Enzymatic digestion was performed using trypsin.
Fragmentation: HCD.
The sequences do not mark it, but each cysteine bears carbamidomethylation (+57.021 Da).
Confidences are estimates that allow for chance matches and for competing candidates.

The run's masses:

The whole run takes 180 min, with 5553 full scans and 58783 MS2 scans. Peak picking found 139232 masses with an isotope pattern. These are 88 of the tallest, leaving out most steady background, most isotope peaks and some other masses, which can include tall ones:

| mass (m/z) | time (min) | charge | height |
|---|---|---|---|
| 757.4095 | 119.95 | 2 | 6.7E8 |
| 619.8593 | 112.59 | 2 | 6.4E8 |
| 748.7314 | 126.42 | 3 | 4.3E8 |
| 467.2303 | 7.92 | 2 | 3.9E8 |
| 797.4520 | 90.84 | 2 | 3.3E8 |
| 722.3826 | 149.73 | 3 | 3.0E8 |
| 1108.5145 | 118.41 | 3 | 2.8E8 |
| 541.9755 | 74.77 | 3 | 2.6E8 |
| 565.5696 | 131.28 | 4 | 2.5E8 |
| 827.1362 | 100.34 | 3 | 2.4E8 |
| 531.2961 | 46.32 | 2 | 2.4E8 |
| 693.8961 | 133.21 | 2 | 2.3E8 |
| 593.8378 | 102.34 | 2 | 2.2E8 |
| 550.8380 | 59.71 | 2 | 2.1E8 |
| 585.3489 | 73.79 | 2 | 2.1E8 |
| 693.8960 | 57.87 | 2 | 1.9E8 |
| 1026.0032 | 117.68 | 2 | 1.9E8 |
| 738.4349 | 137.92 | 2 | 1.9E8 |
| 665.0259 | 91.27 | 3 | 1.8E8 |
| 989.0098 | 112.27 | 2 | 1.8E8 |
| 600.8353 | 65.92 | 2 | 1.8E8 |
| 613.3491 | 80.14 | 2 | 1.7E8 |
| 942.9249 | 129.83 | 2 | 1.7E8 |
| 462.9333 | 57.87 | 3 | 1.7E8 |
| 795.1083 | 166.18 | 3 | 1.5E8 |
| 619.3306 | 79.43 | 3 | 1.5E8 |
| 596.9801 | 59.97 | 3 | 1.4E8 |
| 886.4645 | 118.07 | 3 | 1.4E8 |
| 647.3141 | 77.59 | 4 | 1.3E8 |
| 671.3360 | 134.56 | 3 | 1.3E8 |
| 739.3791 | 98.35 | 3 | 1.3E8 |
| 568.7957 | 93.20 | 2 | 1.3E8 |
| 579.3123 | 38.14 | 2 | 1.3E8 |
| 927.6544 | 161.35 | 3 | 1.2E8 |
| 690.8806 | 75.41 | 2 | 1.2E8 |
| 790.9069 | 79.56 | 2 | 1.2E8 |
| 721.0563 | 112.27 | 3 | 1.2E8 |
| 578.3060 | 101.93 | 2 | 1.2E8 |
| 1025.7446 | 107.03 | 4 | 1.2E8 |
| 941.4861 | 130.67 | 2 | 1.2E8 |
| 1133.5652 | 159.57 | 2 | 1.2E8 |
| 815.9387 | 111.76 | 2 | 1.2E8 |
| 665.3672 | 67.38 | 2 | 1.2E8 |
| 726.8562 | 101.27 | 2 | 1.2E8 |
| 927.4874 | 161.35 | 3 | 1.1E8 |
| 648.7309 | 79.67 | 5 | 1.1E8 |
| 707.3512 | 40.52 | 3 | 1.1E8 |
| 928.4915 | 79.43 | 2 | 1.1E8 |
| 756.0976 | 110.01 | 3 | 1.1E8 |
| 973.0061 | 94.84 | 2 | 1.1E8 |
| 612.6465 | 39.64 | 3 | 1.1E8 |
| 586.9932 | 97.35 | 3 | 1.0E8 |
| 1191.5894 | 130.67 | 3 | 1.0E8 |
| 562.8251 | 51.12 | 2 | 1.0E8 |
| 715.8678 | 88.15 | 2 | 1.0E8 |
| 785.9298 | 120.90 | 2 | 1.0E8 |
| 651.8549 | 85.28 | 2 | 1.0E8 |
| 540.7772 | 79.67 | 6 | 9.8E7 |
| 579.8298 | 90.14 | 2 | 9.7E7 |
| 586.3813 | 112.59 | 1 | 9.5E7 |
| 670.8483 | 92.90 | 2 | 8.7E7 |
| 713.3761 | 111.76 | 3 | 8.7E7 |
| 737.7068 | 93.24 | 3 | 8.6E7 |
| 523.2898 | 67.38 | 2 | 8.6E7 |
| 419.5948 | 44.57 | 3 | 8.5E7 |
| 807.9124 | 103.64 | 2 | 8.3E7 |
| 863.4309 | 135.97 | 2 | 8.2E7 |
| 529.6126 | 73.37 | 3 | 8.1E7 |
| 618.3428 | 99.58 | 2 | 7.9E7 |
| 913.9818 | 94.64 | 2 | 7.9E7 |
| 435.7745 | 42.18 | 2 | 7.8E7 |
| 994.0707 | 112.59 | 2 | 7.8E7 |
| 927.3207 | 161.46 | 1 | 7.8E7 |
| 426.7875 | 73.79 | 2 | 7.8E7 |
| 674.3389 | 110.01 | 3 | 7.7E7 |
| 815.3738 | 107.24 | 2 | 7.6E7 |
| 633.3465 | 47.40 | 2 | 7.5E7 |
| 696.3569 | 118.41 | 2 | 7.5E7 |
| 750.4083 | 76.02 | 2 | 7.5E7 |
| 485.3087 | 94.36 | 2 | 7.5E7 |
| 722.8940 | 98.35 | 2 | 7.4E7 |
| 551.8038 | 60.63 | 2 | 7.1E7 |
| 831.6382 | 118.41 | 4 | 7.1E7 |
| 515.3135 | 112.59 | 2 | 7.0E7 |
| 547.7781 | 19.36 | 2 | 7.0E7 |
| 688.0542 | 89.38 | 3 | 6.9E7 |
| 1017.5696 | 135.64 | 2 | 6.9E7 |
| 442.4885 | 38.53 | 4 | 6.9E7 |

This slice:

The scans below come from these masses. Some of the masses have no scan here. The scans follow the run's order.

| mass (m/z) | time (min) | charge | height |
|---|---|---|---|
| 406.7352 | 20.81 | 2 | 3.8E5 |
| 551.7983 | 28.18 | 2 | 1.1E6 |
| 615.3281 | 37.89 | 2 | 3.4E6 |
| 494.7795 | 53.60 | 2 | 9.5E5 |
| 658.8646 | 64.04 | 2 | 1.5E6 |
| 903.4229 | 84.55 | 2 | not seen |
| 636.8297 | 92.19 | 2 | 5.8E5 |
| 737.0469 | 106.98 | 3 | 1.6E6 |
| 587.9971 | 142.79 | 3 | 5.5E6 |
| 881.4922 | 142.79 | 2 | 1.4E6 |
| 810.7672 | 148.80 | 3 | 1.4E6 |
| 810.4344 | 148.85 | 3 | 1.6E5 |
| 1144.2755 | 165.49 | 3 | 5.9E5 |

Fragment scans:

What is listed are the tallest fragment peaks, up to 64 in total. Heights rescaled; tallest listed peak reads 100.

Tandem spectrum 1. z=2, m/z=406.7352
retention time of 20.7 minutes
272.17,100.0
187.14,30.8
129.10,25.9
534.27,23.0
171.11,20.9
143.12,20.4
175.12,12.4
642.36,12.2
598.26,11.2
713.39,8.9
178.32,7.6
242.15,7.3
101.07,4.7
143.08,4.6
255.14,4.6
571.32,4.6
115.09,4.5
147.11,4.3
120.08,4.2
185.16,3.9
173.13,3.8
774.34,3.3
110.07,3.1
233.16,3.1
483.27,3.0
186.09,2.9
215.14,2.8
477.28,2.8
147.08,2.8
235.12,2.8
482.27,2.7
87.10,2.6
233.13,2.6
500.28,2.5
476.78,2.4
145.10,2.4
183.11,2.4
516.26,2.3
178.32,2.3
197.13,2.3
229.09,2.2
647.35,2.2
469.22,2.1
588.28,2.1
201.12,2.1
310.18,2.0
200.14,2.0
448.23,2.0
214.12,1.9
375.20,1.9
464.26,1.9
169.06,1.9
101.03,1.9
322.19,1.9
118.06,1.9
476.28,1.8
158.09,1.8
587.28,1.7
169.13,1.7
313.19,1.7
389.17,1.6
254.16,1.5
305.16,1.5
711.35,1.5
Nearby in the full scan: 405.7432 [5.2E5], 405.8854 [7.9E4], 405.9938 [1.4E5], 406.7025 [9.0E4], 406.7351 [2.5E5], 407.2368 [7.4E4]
Best hit: VAAALDPR [near certain, 99%]
Peak identities:
115.09 → internal AA-CO
143.08 → internal AA
143.12 → a2
158.09 → y1-NH3
171.11 → b2
175.12 → y1
214.12 → internal AAA
242.15 → b3
254.16 → y2-H2O
255.14 → y2-NH3
272.17 → y2
313.19 → b4
482.27 → y4-H2O
500.28 → y4
571.32 → y5
642.36 → y6
713.39 → y7

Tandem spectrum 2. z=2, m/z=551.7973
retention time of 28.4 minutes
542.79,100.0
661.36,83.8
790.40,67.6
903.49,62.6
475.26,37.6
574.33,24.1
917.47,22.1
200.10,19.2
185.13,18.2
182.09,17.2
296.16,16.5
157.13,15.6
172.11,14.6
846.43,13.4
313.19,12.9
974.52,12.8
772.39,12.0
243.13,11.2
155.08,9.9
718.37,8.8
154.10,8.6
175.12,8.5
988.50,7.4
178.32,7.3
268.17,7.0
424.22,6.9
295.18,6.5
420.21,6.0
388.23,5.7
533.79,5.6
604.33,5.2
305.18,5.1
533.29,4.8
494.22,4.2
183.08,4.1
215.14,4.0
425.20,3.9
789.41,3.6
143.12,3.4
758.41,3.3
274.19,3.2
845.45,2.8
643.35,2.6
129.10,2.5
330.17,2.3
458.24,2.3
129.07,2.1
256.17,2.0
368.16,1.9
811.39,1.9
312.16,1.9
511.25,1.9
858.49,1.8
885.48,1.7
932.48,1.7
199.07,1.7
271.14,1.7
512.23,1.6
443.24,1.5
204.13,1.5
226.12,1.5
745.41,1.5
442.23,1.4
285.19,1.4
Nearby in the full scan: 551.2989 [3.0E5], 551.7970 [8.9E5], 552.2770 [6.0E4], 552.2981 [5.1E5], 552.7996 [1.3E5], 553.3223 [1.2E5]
Best hit: QALESVSNVR [near certain, 99%]
Peak identities:
172.11 → a2
175.12 → y1
182.09 → b2-H2O
183.08 → b2-NH3
200.10 → b2
215.14 → internal LE-CO
243.13 → internal LE
274.19 → y2
285.19 → a3
295.18 → b3-H2O
296.16 → b3-NH3
312.16 → internal LES-H2O
313.19 → b3
330.17 → internal LES
388.23 → y3
424.22 → b4-H2O
425.20 → b4-NH3
442.23 → b4
443.24 → y8-H2O 2+
458.24 → y4-NH3
475.26 → y4
511.25 → b5-H2O
512.23 → b5-NH3
542.79 → prec-H2O 2+
574.33 → y5
643.35 → y6-H2O
661.36 → y6
772.39 → y7-H2O
790.40 → y7
811.39 → b8-H2O
885.48 → y8-H2O
903.49 → y8
974.52 → y9
Likely interfering peptide: LAAGANALDTGK (2+, m/z 551.30): b2 185.13, y2 204.13, b3 256.17, y3 305.18, y4 420.21, y5 533.29, y6 604.33, y7 718.37, y8 789.41, y9 846.43, y10 917.47, y11 988.50

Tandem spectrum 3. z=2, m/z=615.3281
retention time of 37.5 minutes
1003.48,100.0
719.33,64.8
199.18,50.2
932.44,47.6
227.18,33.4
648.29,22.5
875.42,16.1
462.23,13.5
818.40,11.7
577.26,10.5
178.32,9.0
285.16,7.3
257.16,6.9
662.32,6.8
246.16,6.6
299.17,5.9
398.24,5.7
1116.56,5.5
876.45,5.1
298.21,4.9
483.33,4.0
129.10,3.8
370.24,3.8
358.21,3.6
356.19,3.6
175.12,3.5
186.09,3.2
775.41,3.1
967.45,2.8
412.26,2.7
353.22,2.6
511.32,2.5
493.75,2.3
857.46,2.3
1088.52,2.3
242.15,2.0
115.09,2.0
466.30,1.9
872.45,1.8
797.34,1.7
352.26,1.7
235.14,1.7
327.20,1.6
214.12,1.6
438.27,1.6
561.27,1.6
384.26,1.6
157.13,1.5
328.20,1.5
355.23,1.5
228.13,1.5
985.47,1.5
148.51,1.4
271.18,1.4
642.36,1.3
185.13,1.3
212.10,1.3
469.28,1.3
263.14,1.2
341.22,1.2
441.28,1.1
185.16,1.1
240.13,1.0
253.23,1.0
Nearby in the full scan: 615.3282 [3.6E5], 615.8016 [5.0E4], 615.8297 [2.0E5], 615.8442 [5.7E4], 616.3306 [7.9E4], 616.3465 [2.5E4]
Best hit: LLAGGVAADSEAR [near certain, 99%]
Peak identities:
157.13 → internal LA-CO
175.12 → y1
185.13 → internal LA
186.09 → internal AGG
199.18 → a2
214.12 → internal GGV
227.18 → b2
228.13 → internal GVA
242.15 → internal LAG
246.16 → y2
285.16 → internal AGGV
298.21 → b3
299.17 → internal LAGG
355.23 → b4
384.26 → a5
412.26 → b5
462.23 → y4
483.33 → a6
511.32 → b6
577.26 → y5
648.29 → y6
719.33 → y7
818.40 → y8
875.42 → y9
932.44 → y10
985.47 → y11-H2O
1003.48 → y11
1116.56 → y12

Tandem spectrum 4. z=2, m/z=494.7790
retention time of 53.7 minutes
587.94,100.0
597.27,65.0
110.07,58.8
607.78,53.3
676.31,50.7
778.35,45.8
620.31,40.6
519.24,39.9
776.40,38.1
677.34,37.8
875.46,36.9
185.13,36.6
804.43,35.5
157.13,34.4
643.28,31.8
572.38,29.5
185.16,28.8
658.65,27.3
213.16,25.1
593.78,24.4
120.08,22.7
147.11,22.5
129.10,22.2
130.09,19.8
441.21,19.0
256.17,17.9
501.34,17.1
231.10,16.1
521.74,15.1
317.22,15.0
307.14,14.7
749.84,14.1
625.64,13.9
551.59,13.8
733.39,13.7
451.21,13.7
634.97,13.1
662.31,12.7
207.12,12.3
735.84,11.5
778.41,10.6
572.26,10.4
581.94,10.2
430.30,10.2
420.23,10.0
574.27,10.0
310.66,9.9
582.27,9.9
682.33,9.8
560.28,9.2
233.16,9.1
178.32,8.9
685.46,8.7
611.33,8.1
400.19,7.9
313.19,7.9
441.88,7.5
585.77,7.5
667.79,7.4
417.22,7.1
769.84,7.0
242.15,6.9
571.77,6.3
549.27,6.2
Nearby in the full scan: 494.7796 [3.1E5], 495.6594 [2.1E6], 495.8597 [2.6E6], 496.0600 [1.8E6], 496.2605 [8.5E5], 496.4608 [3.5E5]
Best hit: LAAIAELCK [near certain, 99%]
Peak identities:
129.10 → y1-H2O
130.09 → y1-NH3
147.11 → y1
157.13 → a2
185.13 → b2
256.17 → b3
307.14 → y2
310.66 → y5 2+
420.23 → y3
549.27 → y4
620.31 → y5
733.39 → y6
804.43 → y7
875.46 → y8

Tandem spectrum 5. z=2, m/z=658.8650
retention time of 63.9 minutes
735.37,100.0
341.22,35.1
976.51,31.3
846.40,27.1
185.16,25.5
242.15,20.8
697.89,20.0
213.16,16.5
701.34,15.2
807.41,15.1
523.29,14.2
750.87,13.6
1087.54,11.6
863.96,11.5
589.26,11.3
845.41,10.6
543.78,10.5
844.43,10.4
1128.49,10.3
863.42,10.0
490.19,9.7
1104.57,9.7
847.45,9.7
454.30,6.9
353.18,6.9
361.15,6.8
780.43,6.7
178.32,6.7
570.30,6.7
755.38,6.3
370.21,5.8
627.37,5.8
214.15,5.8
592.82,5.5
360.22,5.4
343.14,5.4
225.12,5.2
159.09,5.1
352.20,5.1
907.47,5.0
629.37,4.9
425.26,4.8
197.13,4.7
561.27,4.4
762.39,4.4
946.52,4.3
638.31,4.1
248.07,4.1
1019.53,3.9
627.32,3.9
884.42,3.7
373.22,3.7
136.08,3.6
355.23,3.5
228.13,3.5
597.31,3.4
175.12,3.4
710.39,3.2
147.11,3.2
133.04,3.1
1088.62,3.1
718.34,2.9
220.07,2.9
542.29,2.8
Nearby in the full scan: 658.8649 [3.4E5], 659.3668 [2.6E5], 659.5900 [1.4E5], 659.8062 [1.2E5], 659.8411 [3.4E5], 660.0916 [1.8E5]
Best hit: VLQLQPDYNVK [near certain, 99%]
Peak identities:
136.08 → imm(Y)
147.11 → y1
185.16 → a2
213.16 → b2
214.15 → internal LQ-CO
242.15 → internal LQ
341.22 → b3
355.23 → internal LQL
360.22 → y3
370.21 → internal QLQ
454.30 → b4
490.19 → internal PDYN
523.29 → y4
543.78 → y9-H2O 2+
589.26 → internal PDYNV
638.31 → y5
718.34 → y6-NH3
735.37 → y6
845.41 → y7-H2O
846.40 → y7-NH3
863.42 → y7
976.51 → y8
1087.54 → y9-NH3
1104.57 → y9
Likely interfering peptide: RINADGQEEDIPLTHVHLGDHLR (4+, m/z 659.59): y1 175.12, y3 425.26, b5 570.30, y5 597.31, b6 627.32, y6 710.39, b7 755.38, y7 847.45, b8 884.42, y8 946.52, b10 1128.49

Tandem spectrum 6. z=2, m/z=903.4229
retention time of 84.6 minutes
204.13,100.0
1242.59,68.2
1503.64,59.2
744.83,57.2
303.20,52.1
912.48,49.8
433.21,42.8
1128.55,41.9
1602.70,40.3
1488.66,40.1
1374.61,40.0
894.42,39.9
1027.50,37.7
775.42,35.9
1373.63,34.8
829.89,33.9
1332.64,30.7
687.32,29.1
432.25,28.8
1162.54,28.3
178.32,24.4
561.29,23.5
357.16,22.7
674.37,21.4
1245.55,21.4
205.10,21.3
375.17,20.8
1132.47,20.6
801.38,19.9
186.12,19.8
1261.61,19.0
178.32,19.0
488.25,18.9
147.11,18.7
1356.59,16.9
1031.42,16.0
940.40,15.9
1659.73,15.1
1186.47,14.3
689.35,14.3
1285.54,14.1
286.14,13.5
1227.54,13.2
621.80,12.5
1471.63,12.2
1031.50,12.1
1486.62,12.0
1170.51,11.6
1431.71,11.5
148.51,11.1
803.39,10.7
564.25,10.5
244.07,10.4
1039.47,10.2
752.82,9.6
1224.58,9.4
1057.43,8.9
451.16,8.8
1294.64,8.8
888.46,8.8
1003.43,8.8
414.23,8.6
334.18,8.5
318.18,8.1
Best hit: FGIDMNTDHTLEEVGK [near certain, 99%]
Peak identities:
147.11 → y1
186.12 → y2-H2O
204.13 → y2
205.10 → b2
286.14 → internal GID
303.20 → y3
318.18 → b3
414.23 → y4-H2O
432.25 → y4
433.21 → b4
561.29 → y5
564.25 → b5
621.80 → y11 2+
674.37 → y6
687.32 → y12 2+
744.83 → y13 2+
775.42 → y7
801.38 → y14 2+
829.89 → y15 2+
894.42 → prec-H2O 2+
912.48 → y8
1003.43 → a9
1027.50 → y9
1031.42 → b9
1128.55 → y10
1132.47 → b10
1224.58 → y11-H2O
1227.54 → b11-H2O
1242.59 → y11
1245.55 → b11
1356.59 → b12-H2O
1373.63 → y12
1374.61 → b12
1471.63 → y13-NH3
1486.62 → b13-NH3
1488.66 → y13
1503.64 → b13
1602.70 → b14
1659.73 → b15

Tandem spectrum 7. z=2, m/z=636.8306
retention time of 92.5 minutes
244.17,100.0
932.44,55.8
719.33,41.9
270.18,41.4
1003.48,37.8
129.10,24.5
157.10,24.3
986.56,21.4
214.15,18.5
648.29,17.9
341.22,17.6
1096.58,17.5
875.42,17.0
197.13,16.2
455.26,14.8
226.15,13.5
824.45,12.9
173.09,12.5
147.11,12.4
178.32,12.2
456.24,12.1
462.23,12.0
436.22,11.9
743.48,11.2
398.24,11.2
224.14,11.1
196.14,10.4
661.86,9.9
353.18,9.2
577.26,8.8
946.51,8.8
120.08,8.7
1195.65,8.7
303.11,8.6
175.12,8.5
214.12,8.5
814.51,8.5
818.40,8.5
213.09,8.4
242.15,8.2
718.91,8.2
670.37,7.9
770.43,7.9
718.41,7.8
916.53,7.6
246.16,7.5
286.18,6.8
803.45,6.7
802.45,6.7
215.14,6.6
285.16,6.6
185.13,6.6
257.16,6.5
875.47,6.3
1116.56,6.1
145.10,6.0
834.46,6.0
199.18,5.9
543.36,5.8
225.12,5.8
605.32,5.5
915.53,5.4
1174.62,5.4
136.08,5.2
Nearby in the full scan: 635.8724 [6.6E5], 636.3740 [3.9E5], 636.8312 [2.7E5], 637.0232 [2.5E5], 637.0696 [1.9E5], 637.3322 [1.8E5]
Compared with scan 3, the neutral mass is about 43.01 Da heavier. Recurring here: that scan's y5, y6, y7, y8, y9, y10, y11 and y12. Shifted by that mass: scan 3's b2 to 270.18, b3 to 341.22, b4 to 398.24, b5 to 455.26.
Best hit: [Carbamyl]-LLAGGVAADSEAR [very likely, 90%]
Peak identities:
129.10 → a1
157.10 → b1
175.12 → y1
185.13 → internal LA
214.12 → internal GGV
242.15 → internal LAG
246.16 → y2
270.18 → b2
285.16 → internal AGGV
341.22 → b3
398.24 → b4
455.26 → b5
462.23 → y4
577.26 → y5
648.29 → y6
719.33 → y7
818.40 → y8
875.42 → y9
932.44 → y10
1003.48 → y11
1116.56 → y12

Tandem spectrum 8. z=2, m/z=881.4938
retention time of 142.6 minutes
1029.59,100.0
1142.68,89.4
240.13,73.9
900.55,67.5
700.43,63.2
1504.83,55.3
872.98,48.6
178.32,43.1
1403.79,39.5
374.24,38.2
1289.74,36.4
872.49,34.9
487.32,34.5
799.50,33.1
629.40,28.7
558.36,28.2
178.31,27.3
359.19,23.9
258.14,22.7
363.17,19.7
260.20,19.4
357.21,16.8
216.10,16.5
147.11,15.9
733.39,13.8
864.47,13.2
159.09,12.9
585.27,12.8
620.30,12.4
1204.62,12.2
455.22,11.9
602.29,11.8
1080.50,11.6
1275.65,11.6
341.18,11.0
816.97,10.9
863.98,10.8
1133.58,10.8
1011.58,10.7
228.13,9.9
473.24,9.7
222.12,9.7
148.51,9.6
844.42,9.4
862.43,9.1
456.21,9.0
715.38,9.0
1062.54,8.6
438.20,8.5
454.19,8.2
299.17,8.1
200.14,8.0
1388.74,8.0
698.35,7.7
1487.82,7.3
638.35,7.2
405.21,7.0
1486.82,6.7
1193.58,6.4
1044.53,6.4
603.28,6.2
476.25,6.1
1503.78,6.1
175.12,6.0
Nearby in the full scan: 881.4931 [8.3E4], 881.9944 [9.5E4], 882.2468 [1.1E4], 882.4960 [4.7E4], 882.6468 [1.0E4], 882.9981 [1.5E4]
Best hit: EKTNFLETVAAALNLK [near certain, 99%]
Peak identities:
147.11 → y1
200.14 → internal LN-CO
216.10 → internal TN
228.13 → internal LN
240.13 → b2-H2O
258.14 → b2
260.20 → y2
299.17 → internal ALN
341.18 → b3-H2O
357.21 → y3-NH3
359.19 → b3
363.17 → internal TNF
374.24 → y3
455.22 → b4-H2O
456.21 → b4-NH3
473.24 → b4
476.25 → internal TNFL
487.32 → y4
558.36 → y5
602.29 → b5-H2O
603.28 → b5-NH3
620.30 → b5
629.40 → y6
700.43 → y7
715.38 → b6-H2O
733.39 → b6
799.50 → y8
816.97 → y15 2+
844.42 → b7-H2O
862.43 → b7
872.49 → prec-H2O 2+
872.98 → prec-NH3 2+
900.55 → y9
1011.58 → y10-H2O
1029.59 → y10
1044.53 → b9-H2O
1062.54 → b9
1133.58 → b10
1142.68 → y11
1204.62 → b11
1275.65 → b12
1289.74 → y12
1388.74 → b13
1403.79 → y13
1486.82 → y14-H2O
1487.82 → y14-NH3
1504.83 → y14

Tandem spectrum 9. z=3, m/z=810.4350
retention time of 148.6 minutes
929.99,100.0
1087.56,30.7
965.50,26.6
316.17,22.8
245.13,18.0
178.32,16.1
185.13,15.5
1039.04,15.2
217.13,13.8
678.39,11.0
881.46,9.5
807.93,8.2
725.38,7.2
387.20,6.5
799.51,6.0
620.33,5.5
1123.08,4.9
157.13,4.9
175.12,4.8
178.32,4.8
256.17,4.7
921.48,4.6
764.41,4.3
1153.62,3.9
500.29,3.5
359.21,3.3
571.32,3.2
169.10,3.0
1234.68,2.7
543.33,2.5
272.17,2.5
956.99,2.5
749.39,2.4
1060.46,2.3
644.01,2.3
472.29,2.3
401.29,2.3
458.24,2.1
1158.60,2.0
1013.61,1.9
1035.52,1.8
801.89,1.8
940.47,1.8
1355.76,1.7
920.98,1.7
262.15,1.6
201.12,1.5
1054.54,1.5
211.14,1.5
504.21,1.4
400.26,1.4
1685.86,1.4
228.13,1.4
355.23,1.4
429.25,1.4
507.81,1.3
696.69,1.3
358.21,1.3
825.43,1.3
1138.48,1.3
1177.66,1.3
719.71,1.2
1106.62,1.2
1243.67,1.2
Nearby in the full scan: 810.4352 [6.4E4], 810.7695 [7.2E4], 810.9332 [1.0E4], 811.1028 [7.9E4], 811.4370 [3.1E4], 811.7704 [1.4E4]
Best hit: LAAPFAPFSGDLNDVDRLEIIR [near certain, 99%]
Peak identities:
157.13 → a2
169.10 → internal AP
175.12 → y1
185.13 → b2
217.13 → internal PF-CO
228.13 → internal LN
245.13 → internal PF
256.17 → b3
316.17 → internal APF
387.20 → internal AAPF
400.26 → y6 2+
401.29 → y3
472.29 → a5
500.29 → b5
504.21 → internal PFSGD
543.33 → a6
571.32 → b6
678.39 → y11 2+
725.38 → y19 3+
764.41 → y13 2+
799.51 → y6
807.93 → y14 2+
881.46 → y15 2+
920.98 → y16-H2O 2+
921.48 → y16-NH3 2+
929.99 → y16 2+
956.99 → y17-NH3 2+
965.50 → y17 2+
1013.61 → y8
1039.04 → y18 2+
1087.56 → y19 2+
1123.08 → y20 2+
1158.60 → y21 2+
1355.76 → y11

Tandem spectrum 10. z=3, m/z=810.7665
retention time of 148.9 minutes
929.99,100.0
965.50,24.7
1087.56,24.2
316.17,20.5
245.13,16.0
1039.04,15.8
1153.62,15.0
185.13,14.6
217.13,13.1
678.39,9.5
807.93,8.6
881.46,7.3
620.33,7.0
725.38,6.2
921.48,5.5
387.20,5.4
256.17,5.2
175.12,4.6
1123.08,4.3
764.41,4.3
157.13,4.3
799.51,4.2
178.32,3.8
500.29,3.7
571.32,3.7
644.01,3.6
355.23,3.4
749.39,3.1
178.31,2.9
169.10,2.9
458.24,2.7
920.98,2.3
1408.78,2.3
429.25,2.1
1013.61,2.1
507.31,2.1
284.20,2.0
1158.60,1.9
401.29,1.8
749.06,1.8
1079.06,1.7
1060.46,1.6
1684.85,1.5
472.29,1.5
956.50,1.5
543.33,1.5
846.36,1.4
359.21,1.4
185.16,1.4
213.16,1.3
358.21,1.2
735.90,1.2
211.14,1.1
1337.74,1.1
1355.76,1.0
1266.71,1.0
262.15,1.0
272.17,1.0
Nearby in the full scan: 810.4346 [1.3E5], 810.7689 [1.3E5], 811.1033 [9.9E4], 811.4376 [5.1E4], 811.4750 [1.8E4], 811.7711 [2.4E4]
Best hit: LAAPFAPFSGDLNDVDRLEIIR via the M+1 peak [near certain, 99%]
Peak identities:
157.13 → a2
169.10 → internal AP
175.12 → y1
185.13 → b2
217.13 → internal PF-CO
245.13 → internal PF
256.17 → b3
316.17 → internal APF
387.20 → internal AAPF
401.29 → y3
472.29 → a5
500.29 → b5
507.31 → y8 2+
543.33 → a6
571.32 → b6
678.39 → y11 2+
725.38 → y19 3+
735.90 → y12 2+
749.06 → y20 3+
749.39 → y20 3+ M+1
764.41 → y13 2+
799.51 → y6
807.93 → y14 2+
881.46 → y15 2+
920.98 → y16-H2O 2+
921.48 → y16-NH3 2+
929.99 → y16 2+
956.50 → y17-H2O 2+
965.50 → y17 2+
1013.61 → y8
1039.04 → y18 2+
1079.06 → y19-NH3 2+
1087.56 → y19 2+
1123.08 → y20 2+
1158.60 → y21 2+
1355.76 → y11

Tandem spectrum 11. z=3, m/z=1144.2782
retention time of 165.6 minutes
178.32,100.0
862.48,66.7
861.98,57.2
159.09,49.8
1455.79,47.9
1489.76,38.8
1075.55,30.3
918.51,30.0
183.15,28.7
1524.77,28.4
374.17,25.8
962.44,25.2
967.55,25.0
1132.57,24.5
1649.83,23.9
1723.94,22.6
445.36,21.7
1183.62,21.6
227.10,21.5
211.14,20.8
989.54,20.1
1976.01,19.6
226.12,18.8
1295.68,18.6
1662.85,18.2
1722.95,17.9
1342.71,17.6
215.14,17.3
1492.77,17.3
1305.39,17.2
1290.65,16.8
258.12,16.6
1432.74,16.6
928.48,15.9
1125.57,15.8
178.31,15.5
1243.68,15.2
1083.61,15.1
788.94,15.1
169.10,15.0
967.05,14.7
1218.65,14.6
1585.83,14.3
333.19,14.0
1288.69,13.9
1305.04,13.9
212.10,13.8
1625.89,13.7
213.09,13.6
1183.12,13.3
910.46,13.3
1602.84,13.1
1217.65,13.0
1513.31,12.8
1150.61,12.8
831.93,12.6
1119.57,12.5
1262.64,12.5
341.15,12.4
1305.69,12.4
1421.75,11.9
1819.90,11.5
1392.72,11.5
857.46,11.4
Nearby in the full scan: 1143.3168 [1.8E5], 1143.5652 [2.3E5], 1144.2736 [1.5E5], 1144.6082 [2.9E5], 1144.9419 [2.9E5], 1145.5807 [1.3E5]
Best hit: KASQNTLNAFGPLLPEFLGGSADLAGSNLTLWK [very likely, 90%]
Peak identities:
159.09 → imm(W)
333.19 → y2
374.17 → internal PEF
857.46 → b8
918.51 → y8
928.48 → b9
989.54 → y9
1075.55 → b10
1132.57 → b11
1217.65 → y11
1218.65 → y11 M+1
1288.69 → y12
1342.71 → b13
1392.72 → y27-NH3 2+
1432.74 → y14
1455.79 → b14
1489.76 → y15
1585.83 → y16-NH3
1602.84 → y16
1976.01 → y19

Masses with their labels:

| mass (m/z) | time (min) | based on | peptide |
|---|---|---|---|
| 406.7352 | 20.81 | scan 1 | VAAALDPR |
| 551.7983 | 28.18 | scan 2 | QALESVSNVR |
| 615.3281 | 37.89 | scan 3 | LLAGGVAADSEAR |
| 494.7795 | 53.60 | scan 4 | LAAIAELCK |
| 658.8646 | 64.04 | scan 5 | VLQLQPDYNVK |
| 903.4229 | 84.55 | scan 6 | FGIDMNTDHTLEEVGK |
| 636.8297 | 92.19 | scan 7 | [Carbamyl]-LLAGGVAADSEAR |
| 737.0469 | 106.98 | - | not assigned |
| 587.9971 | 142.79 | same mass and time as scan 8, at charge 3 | EKTNFLETVAAALNLK |
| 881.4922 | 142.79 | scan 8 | EKTNFLETVAAALNLK |
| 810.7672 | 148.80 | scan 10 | LAAPFAPFSGDLNDVDRLEIIR via the M+1 peak |
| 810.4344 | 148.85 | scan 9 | LAAPFAPFSGDLNDVDRLEIIR |
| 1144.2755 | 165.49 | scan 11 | KASQNTLNAFGPLLPEFLGGSADLAGSNLTLWK |